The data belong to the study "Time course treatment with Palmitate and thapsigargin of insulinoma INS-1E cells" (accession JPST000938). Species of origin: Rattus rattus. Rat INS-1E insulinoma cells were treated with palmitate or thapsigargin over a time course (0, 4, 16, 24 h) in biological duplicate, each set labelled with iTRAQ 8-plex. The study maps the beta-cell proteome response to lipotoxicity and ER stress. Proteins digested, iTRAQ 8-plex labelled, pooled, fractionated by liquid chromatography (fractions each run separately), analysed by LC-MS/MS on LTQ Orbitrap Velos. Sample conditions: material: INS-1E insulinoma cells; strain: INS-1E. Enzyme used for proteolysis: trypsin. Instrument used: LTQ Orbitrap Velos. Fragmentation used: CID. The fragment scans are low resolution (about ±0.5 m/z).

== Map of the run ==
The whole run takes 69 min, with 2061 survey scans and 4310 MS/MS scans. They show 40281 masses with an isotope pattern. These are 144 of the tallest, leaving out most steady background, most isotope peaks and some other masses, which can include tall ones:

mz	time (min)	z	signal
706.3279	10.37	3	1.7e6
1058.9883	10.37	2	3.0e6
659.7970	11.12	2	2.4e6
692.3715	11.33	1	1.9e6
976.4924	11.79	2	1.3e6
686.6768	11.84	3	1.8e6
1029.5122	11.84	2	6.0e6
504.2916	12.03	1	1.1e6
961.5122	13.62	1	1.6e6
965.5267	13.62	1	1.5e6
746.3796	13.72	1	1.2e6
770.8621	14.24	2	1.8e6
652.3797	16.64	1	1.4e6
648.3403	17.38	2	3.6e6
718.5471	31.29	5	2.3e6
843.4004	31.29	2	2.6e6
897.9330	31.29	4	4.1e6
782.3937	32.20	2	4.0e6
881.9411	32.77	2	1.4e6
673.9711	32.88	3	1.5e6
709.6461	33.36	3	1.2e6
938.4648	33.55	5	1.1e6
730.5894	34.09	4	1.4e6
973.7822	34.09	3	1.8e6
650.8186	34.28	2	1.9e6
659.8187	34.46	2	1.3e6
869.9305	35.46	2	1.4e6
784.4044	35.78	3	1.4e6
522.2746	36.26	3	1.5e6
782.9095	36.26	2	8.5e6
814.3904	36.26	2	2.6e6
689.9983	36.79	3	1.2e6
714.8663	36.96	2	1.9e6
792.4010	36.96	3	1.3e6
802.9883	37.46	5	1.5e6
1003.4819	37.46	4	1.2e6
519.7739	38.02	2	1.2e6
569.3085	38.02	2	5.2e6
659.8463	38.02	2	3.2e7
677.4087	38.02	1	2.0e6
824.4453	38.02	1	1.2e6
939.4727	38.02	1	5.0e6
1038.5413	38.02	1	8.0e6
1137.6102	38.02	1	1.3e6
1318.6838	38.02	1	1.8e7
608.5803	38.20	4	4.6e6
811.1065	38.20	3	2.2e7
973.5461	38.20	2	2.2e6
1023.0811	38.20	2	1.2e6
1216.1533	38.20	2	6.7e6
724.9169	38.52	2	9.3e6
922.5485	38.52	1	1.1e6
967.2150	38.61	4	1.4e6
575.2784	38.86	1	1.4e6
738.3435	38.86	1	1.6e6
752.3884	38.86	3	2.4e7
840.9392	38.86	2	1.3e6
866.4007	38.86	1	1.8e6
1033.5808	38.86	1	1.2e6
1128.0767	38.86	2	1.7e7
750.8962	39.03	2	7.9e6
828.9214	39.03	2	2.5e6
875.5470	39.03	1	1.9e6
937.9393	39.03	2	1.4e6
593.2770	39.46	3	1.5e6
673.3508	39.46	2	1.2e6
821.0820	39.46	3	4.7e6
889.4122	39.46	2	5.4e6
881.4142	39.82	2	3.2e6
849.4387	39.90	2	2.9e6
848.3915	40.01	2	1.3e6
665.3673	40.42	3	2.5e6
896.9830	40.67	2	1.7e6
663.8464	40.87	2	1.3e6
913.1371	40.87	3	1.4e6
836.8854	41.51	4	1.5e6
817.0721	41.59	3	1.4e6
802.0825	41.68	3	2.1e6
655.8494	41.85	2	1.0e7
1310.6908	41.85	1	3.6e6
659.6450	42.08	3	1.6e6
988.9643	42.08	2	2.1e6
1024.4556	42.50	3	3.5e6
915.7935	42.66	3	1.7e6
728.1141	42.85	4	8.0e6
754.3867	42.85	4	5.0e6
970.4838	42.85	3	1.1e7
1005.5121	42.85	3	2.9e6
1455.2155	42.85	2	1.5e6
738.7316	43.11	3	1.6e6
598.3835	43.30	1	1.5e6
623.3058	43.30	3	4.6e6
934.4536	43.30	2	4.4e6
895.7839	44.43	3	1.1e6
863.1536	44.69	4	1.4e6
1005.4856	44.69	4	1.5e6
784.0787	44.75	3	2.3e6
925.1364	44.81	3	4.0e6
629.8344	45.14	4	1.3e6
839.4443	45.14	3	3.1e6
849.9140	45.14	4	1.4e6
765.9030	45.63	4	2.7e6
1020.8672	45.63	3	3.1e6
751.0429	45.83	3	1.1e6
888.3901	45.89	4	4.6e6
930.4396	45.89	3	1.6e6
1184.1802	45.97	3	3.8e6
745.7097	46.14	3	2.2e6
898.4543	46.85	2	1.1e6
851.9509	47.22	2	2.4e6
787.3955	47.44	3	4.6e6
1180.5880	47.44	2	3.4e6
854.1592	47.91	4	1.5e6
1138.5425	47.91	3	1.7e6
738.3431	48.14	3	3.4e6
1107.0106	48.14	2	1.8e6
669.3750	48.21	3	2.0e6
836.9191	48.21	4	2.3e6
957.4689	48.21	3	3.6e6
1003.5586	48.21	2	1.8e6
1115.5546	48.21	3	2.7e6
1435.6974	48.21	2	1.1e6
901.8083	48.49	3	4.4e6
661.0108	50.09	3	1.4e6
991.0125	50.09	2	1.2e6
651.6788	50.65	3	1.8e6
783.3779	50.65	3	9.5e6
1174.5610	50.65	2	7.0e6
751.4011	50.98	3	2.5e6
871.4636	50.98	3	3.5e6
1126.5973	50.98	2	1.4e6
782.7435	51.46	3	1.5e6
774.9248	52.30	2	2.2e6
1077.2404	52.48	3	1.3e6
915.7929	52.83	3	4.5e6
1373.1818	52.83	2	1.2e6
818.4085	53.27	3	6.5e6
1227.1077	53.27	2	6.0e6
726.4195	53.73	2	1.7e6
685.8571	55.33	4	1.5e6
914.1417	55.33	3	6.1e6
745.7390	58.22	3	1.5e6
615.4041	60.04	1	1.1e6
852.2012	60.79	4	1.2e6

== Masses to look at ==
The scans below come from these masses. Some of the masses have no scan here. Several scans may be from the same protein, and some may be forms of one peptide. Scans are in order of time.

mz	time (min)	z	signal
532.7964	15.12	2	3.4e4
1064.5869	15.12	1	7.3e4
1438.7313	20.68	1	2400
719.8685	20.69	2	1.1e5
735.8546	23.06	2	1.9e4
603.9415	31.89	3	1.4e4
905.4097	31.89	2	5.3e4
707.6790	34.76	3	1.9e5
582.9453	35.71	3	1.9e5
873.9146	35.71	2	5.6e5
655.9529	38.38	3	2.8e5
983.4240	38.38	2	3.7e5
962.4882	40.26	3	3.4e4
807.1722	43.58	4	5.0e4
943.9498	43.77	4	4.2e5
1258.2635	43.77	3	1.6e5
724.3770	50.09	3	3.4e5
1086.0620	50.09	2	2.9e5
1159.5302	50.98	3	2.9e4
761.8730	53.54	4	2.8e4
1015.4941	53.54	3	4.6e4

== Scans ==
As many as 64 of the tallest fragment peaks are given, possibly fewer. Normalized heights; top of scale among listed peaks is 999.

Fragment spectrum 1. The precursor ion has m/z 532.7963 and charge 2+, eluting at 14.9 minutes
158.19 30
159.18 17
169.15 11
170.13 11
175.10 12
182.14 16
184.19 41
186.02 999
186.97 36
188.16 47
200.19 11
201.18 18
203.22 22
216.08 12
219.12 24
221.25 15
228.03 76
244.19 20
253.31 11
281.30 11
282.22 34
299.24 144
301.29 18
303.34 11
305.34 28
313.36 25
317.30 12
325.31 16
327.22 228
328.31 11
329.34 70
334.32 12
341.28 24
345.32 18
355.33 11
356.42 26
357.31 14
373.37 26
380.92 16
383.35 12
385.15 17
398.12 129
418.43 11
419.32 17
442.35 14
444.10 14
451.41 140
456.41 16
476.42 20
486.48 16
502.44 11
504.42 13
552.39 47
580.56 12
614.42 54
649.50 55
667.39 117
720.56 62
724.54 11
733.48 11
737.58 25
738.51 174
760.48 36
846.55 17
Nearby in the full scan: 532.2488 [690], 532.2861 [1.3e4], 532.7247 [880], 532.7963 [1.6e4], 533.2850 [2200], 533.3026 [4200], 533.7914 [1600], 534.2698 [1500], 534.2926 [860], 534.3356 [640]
Assignment: [+42.0106]-ANVADTK[+304.2054] (prob. 99%)
Protein: DnaJ homolog subfamily A member 2 (Dnaja2, O35824, Rattus norvegicus)
Peaks accounted for:
mz,ion
228.03,b2
299.24,a3
327.22,b3
398.12,b4
451.41,y1
552.39,y2
614.42,b6
649.50,y3-H2O
667.39,y3
720.56,y4-H2O
738.51,y4

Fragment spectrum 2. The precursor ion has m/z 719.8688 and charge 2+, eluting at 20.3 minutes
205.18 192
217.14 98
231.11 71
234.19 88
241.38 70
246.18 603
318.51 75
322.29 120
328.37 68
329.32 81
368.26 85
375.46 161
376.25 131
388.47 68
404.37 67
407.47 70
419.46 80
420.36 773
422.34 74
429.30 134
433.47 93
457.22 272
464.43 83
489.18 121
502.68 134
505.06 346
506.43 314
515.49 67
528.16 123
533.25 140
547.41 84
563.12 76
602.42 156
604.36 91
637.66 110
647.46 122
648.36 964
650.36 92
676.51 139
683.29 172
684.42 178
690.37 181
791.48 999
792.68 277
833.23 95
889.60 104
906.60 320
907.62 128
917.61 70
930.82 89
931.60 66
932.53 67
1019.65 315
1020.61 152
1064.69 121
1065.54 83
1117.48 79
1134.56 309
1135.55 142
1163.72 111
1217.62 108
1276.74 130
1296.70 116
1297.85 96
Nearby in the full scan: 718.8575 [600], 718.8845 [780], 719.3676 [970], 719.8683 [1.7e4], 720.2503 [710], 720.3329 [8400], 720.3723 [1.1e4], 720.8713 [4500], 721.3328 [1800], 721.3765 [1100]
Assignment: [+304.2054]-DLDTGEEVTR (prob. 99%)
Protein: Tubulin tyrosine ligase like 12 (Ttll12, D4A1Q9, Rattus norvegicus)
Peaks accounted for:
mz,ion
375.46,y3
420.36,b1
515.49,b2-H2O
533.25,b2
648.36,b3
690.37,y6
791.48,y7
906.60,y8
907.62,y8+i
917.61,b6-H2O
1019.65,y9
1020.61,y9+i
1064.69,b7
1065.54,b7+i
1163.72,b8

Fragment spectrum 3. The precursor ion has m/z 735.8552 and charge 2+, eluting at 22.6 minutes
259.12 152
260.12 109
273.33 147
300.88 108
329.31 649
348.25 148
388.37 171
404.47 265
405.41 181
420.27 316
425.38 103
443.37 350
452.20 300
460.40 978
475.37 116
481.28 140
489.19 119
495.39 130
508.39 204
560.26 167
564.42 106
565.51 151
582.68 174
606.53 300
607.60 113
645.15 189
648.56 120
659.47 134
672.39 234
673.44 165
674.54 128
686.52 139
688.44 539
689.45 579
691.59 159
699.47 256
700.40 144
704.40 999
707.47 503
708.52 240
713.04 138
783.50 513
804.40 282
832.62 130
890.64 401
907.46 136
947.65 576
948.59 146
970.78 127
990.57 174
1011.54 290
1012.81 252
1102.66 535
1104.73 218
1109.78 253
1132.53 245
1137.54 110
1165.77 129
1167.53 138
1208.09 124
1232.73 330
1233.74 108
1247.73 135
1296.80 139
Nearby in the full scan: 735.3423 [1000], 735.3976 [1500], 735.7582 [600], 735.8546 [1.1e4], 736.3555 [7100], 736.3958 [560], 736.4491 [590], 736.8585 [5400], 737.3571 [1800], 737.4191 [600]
Assignment: [+304.2054]-M[+15.9949]ESDLDVADR (prob. 95%)
Protein: Synaptosomal-associated protein 47 (Snap47, Q6P6S0, Rattus norvegicus)
Peaks accounted for:
mz,ion
452.20,b1
460.40,y4
688.44,y6
783.50,b4
890.64,y8
1011.54,b6
1296.80,b9

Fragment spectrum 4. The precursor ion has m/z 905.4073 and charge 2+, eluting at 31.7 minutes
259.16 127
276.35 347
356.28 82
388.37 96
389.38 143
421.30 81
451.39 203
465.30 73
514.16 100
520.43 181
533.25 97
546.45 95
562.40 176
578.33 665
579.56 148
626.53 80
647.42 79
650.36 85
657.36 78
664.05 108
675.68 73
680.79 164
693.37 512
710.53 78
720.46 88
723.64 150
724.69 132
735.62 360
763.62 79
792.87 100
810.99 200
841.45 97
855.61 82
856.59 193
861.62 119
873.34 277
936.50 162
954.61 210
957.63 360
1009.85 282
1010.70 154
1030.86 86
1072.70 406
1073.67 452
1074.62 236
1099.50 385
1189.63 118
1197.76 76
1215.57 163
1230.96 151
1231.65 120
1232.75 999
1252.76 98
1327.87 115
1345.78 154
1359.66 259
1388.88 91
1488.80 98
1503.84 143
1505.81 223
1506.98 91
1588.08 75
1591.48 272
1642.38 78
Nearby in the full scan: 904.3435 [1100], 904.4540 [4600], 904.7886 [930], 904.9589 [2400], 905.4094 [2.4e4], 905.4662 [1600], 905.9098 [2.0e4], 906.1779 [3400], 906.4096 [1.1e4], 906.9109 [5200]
Assignment: [+42.0106]-M[+15.9949]M[+15.9949]QIC[+57.0215]DTYNQK[+304.2054] (prob. 99%)
Protein: Mid1-interacting protein 1 (Mid1ip1, Q6P7D5, Rattus norvegicus)
Peaks accounted for:
mz,ion
451.39,y1
465.30,b3
562.40,y2-NH3
578.33,b4
675.68,y3-H2O
693.37,y3
810.99,y10^2
856.59,y4
936.50,b7-H2O
957.63,y5
1072.70,y6
1099.50,b8-H2O
1215.57,y7-NH3
1231.65,b9
1232.75,y7
1345.78,y8
1359.66,b10

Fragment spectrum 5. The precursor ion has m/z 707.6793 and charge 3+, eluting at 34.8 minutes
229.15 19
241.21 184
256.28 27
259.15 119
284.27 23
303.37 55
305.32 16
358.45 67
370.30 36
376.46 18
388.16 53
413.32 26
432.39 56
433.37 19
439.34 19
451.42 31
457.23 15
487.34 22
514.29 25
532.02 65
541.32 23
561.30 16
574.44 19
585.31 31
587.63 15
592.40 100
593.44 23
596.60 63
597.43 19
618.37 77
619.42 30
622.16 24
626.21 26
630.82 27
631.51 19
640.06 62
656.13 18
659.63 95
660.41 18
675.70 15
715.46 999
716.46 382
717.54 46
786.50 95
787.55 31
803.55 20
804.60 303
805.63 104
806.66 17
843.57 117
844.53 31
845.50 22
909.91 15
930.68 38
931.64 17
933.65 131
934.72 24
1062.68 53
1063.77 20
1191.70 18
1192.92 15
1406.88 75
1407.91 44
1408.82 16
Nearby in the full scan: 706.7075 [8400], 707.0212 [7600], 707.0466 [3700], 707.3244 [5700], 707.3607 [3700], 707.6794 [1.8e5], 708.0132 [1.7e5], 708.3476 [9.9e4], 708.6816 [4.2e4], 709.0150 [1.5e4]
Assignment: [+304.2054]-ATDIVEEESGAPGEEQR (prob. 99%)
Protein: Pre-mRNA-splicing factor ATP-dependent RNA helicase DHX16 (Dhx16, A0A9K3Y7B8, Rattus norvegicus)
Peaks accounted for:
mz,ion
303.37,y2
358.45,y6^2
413.32,y8-H2O^2
432.39,y3
433.37,y3+i
592.40,b3
593.44,b3+i
596.60,b8^2
618.37,y5
619.42,y5+i
640.06,b9^2
659.63,y12^2 or b10-H2O^2
715.46,y6
716.46,y6+i
786.50,y7
787.55,y7+i
804.60,b5
805.63,b5+i
843.57,y8
844.53,y8+i
930.68,y9
931.64,y9+i
933.65,b6
934.72,b6+i
1062.68,b7
1063.77,b7+i
1191.70,b8
1406.88,b11
1407.91,b11+i

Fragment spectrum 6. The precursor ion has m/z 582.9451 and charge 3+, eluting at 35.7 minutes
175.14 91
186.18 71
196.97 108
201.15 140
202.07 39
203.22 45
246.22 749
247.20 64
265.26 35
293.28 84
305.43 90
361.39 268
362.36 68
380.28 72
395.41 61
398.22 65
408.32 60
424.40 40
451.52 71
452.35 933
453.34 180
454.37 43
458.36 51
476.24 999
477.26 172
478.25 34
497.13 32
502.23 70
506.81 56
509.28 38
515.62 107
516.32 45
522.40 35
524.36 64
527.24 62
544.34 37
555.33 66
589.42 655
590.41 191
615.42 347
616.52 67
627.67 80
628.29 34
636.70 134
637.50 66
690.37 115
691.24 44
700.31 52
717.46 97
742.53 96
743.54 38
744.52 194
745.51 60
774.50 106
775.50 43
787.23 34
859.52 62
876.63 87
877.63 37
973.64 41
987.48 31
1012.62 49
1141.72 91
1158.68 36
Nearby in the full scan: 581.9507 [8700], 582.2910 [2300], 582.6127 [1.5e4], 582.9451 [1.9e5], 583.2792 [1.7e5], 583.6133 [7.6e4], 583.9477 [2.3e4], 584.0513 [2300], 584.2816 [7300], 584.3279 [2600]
Assignment: [+304.2054]-FYEDNGQLDDAR (prob. 99%)
Protein: Pre-mRNA-splicing factor SYF1 (Xab2, Q99PK0, Rattus norvegicus)
Peaks accounted for:
mz,ion
175.14,y1
246.22,y2
361.39,y3
362.36,y3+i
424.40,a1
452.35,b1
453.34,b1+i
458.36,y4-H2O
476.24,y4
477.26,y4+i
502.23,y9^2
506.81,b6-H2O^2
515.62,b6^2
589.42,y5
590.41,y5+i
615.42,b2
616.52,b2+i
636.70,b8^2
717.46,y6
742.53,b10-H2O^2
744.52,b3
745.51,b3+i
774.50,y7
775.50,y7+i
859.52,b4
973.64,b5
1158.68,b7

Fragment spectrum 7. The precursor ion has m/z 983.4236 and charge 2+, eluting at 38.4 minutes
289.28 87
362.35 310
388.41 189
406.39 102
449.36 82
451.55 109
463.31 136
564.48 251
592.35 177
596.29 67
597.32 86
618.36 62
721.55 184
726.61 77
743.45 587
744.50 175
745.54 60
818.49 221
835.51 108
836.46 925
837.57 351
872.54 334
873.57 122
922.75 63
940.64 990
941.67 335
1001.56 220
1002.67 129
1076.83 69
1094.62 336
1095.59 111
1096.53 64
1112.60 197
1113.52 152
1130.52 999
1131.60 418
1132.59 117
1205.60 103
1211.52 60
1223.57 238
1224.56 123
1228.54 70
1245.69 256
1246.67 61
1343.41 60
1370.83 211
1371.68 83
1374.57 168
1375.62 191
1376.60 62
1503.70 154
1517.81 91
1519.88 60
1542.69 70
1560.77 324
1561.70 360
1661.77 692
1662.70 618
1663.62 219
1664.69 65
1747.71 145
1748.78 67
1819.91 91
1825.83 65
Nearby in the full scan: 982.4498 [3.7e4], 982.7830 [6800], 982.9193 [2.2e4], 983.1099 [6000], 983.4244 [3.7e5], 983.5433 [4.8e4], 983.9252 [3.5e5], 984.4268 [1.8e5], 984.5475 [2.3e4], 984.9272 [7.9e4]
Assignment: [+304.2054]-TGEEDEEEFFC[+57.0215]NR (prob. 99%)
Protein: E3 SUMO-protein ligase RanBP2 (Ranbp2, A0A8I5YC36, Rattus norvegicus)
Peaks accounted for:
mz,ion
289.28,y2
406.39,b1
449.36,y3
463.31,b2
564.48,a3
592.35,b3
596.29,y4
721.55,b4
743.45,y5
744.50,y5+i
818.49,b5-H2O
836.46,b5
837.57,b5+i
872.54,y6
873.57,y6+i
1001.56,y7
1002.67,y7+i
1094.62,b7
1095.59,b7+i
1112.60,y8-H2O
1130.52,y8
1131.60,y8+i
1205.60,b8-H2O
1223.57,b8
1224.56,b8+i
1228.54,y9-NH3
1245.69,y9
1246.67,y9+i
1370.83,b9
1371.68,b9+i
1374.57,y10
1503.70,y11
1517.81,b10
1542.69,y12-H2O
1560.77,y12
1561.70,y12+i

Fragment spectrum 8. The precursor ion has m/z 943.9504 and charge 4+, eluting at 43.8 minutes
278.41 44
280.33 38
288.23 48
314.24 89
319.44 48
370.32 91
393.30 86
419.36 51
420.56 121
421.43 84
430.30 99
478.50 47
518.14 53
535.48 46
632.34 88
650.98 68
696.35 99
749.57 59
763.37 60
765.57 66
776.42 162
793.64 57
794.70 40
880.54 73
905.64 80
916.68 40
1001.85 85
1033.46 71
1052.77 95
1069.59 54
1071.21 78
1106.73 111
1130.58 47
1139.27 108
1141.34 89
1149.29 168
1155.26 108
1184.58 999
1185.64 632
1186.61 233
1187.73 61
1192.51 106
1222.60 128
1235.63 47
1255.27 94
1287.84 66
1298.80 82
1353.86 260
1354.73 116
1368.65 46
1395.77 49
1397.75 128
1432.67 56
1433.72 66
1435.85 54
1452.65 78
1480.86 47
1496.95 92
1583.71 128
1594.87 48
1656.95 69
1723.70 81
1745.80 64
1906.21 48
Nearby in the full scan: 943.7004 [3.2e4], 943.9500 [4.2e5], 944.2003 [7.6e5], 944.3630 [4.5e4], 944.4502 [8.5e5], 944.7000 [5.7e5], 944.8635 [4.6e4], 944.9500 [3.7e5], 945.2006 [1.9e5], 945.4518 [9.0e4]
Assignment: [+304.2054]-DANSTEFDPNTPVPLVIDM[+15.9949]PEHNPGDLGGTM[+15.9949]R (prob. 85%)
Protein: CTP synthase 2 (Ctps2, Q5U2N0, Rattus norvegicus)
Peaks accounted for:
mz,ion
420.56,b1
765.57,y7
793.64,b5
905.64,b6-NH3
1001.85,b16^2
1052.77,b7-NH3
1069.59,b7
1106.73,b18-H2O^2
1139.27,y21^2
1184.58,b8
1185.64,b8+i
1395.77,b10
1496.95,b11

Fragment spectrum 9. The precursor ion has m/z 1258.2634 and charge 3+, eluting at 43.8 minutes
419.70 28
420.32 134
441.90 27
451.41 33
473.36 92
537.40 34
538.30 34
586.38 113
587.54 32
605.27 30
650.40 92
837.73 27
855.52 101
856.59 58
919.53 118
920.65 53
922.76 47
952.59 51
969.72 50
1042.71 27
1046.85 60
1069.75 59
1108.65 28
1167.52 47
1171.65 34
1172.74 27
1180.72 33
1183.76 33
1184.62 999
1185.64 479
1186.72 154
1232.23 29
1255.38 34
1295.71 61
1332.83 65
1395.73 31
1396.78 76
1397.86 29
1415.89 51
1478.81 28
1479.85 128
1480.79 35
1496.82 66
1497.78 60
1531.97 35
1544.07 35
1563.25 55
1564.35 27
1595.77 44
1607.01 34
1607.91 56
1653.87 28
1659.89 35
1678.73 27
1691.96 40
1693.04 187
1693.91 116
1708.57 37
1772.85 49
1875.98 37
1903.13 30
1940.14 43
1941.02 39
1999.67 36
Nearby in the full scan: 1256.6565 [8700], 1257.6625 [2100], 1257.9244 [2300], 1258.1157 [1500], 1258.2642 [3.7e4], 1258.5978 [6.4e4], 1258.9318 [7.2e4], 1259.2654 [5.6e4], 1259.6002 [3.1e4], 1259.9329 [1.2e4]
Same neutral mass as scan 8, at another charge and at about the same time. The peaks in common include scan 8's b1, b7, b8, b10 and b11.
Assignment: [+304.2054]-DANSTEFDPNTPVPLVIDM[+15.9949]PEHNPGDLGGTM[+15.9949]R (prob. 90%)
Protein: CTP synthase 2 (Ctps2, Q5U2N0, Rattus norvegicus)
Peaks accounted for:
mz,ion
420.32,b1
473.36,b2-H2O
537.40,y5
650.40,y6
919.53,y9
920.65,y9+i
1069.75,b7
1167.52,b8-NH3
1184.62,b8
1185.64,b8+i
1395.73,b10
1396.78,y13
1397.86,y13+i
1478.81,b11-H2O
1479.85,b11-NH3
1480.79,b11-NH3+i
1496.82,b11
1497.78,b11+i
1693.04,b13
1693.91,b13+i
1772.85,b14-NH3
1903.13,b15

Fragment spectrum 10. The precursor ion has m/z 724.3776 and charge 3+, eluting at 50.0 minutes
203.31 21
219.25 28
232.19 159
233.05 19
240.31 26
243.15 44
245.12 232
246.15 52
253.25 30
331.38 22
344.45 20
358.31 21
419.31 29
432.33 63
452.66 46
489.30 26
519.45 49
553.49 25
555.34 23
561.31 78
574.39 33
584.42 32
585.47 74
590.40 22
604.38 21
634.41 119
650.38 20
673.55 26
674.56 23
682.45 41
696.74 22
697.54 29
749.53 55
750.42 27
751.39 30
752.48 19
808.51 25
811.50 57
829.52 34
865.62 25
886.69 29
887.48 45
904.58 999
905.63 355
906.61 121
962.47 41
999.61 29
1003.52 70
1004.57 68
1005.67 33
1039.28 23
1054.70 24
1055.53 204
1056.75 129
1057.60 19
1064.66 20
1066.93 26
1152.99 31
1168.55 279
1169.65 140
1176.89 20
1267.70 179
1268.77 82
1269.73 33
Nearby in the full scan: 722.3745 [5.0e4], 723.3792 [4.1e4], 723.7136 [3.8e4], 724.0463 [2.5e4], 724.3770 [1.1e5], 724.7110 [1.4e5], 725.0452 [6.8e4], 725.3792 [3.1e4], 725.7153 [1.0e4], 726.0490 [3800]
Assignment: [+304.2054]-DVYEDELVPVFETVGR (prob. 99%)
Protein: RNA-binding protein 47 (Rbm47, Q66H68, Rattus norvegicus)
Peaks accounted for:
mz,ion
232.19,y2
331.38,y3
432.33,y4
519.45,b2
561.31,y5
634.41,b8^2
682.45,b3
811.50,b4
887.48,y8-NH3
904.58,y8
905.63,y8+i
1055.53,b6
1168.55,b7
1169.65,b7+i
1267.70,b8
1268.77,b8+i

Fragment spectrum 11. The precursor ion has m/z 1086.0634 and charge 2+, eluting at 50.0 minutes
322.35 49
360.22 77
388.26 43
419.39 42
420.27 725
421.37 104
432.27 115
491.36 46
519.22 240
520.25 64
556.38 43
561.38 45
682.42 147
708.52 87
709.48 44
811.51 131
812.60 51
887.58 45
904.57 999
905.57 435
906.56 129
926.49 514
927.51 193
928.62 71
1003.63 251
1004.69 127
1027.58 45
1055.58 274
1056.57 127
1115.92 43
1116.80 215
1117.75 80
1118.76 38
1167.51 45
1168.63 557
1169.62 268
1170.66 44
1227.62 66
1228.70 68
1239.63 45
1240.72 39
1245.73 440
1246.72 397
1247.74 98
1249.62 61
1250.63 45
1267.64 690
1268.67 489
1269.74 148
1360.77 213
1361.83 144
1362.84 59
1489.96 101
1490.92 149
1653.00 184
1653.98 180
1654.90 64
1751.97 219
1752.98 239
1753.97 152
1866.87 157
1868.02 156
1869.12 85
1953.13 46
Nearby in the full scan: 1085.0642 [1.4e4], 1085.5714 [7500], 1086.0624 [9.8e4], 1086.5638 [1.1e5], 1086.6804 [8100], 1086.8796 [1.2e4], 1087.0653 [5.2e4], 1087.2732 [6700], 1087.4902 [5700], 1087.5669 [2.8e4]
Same neutral mass as scan 10, in a different charge state and at about the same time. Recurring here: scan 10's b3, b4, b6, b7, b8, y4, y5 and y8.
Assignment: [+304.2054]-DVYEDELVPVFETVGR (prob. 99%)
Protein: RNA-binding protein 47 (Rbm47, Q66H68, Rattus norvegicus)
Peaks accounted for:
mz,ion
420.27,b1
421.37,b1+i
432.27,y4
491.36,a2
561.38,y5
682.42,b3
708.52,y6
709.48,y6+i
811.51,b4
812.60,b4+i
887.58,y8-NH3
904.57,y8
905.57,y8+i
926.49,b5
927.51,b5+i
1003.63,y9
1004.69,y9+i
1027.58,a6
1055.58,b6
1056.57,b6+i
1116.80,y10
1117.75,y10+i
1168.63,b7
1169.62,b7+i
1227.62,y11-H2O
1228.70,y11-NH3
1239.63,a8
1245.73,y11
1246.72,y11+i
1249.62,b8-H2O
1250.63,b8-H2O+i
1267.64,b8
1268.67,b8+i
1360.77,y12
1361.83,y12+i
1489.96,y13
1653.00,y14
1653.98,y14+i
1751.97,y15
1752.98,y15+i

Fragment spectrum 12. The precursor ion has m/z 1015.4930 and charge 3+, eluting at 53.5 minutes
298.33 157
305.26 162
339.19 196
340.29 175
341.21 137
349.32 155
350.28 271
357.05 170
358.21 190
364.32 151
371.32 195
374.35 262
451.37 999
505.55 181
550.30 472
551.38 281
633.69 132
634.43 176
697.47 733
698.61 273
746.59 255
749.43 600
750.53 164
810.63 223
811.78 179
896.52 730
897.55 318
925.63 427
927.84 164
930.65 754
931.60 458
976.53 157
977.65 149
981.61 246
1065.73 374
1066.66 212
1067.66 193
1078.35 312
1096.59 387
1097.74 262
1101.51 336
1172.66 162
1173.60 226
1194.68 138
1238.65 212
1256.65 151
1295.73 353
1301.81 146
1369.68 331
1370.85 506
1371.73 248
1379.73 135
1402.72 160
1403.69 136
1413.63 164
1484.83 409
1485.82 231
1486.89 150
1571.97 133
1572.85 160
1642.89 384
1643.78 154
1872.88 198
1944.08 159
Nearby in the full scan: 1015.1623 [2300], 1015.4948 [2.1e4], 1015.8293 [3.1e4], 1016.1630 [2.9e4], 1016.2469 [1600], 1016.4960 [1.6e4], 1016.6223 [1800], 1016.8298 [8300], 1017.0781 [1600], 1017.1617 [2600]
Assignment: [+304.2054]-SIEDFLSC[+57.0215]LDSATEAC[+57.0215]DIM[+31.9898]VK[+304.2054] (prob. 85%)
Protein: E3 UFM1-protein ligase 1 (Ufl1, B2GV24, Rattus norvegicus)
Peaks accounted for:
mz,ion
364.32,a1
451.37,y1
505.55,b6^2 or b2
550.30,y2
634.43,b3
749.43,b4
750.53,b4+i
896.52,b5
897.55,b5+i
981.61,a6
1096.59,b7
1097.74,b7+i
1101.51,y6
1172.66,y7
1238.65,b8-H2O
1256.65,b8
1301.81,y8
1369.68,b9
1402.72,y9
1403.69,y9+i
1484.83,b10
1485.82,b10+i
1642.89,b12
1643.78,b12+i
1872.88,b14
1944.08,b15

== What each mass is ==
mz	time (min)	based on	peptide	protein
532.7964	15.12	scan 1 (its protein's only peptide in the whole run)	[+42.0106]-ANVADTK[+304.2054]	Dnaja2 (rests on one peptide)
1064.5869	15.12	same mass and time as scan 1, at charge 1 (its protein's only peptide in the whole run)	[+42.0106]-ANVADTK[+304.2054]	Dnaja2 (rests on one peptide)
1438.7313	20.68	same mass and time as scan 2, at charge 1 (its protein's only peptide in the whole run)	[+304.2054]-DLDTGEEVTR	Ttll12 (rests on one peptide)
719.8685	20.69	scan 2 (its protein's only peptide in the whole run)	[+304.2054]-DLDTGEEVTR	Ttll12 (rests on one peptide)
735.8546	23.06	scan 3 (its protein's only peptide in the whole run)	[+304.2054]-M[+15.9949]ESDLDVADR	Snap47 (rests on one peptide)
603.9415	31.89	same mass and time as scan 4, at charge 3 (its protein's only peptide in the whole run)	[+42.0106]-M[+15.9949]M[+15.9949]QIC[+57.0215]DTYNQK[+304.2054]	Mid1ip1 (rests on one peptide)
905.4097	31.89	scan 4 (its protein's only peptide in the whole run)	[+42.0106]-M[+15.9949]M[+15.9949]QIC[+57.0215]DTYNQK[+304.2054]	Mid1ip1 (rests on one peptide)
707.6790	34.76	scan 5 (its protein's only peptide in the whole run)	[+304.2054]-ATDIVEEESGAPGEEQR	Dhx16 (rests on one peptide)
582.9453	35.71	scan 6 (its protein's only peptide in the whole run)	[+304.2054]-FYEDNGQLDDAR	Xab2 (rests on one peptide)
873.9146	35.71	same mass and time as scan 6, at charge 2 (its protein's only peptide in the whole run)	[+304.2054]-FYEDNGQLDDAR	Xab2 (rests on one peptide)
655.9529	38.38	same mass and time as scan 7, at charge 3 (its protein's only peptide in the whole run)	[+304.2054]-TGEEDEEEFFC[+57.0215]NR	Ranbp2 (rests on one peptide)
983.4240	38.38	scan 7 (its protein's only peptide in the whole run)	[+304.2054]-TGEEDEEEFFC[+57.0215]NR	Ranbp2 (rests on one peptide)
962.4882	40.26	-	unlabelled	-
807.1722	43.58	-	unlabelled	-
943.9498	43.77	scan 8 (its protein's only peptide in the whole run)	[+304.2054]-DANSTEFDPNTPVPLVIDM[+15.9949]PEHNPGDLGGTM[+15.9949]R	Ctps2 (rests on one peptide)
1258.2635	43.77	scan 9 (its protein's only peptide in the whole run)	[+304.2054]-DANSTEFDPNTPVPLVIDM[+15.9949]PEHNPGDLGGTM[+15.9949]R	Ctps2 (rests on one peptide)
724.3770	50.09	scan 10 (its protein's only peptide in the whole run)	[+304.2054]-DVYEDELVPVFETVGR	Rbm47 (rests on one peptide)
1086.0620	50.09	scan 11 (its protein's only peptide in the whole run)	[+304.2054]-DVYEDELVPVFETVGR	Rbm47 (rests on one peptide)
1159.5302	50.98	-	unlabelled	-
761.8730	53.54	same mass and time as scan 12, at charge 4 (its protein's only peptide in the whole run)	[+304.2054]-SIEDFLSC[+57.0215]LDSATEAC[+57.0215]DIM[+31.9898]VK[+304.2054]	Ufl1 (rests on one peptide)
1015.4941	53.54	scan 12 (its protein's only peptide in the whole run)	[+304.2054]-SIEDFLSC[+57.0215]LDSATEAC[+57.0215]DIM[+31.9898]VK[+304.2054]	Ufl1 (rests on one peptide)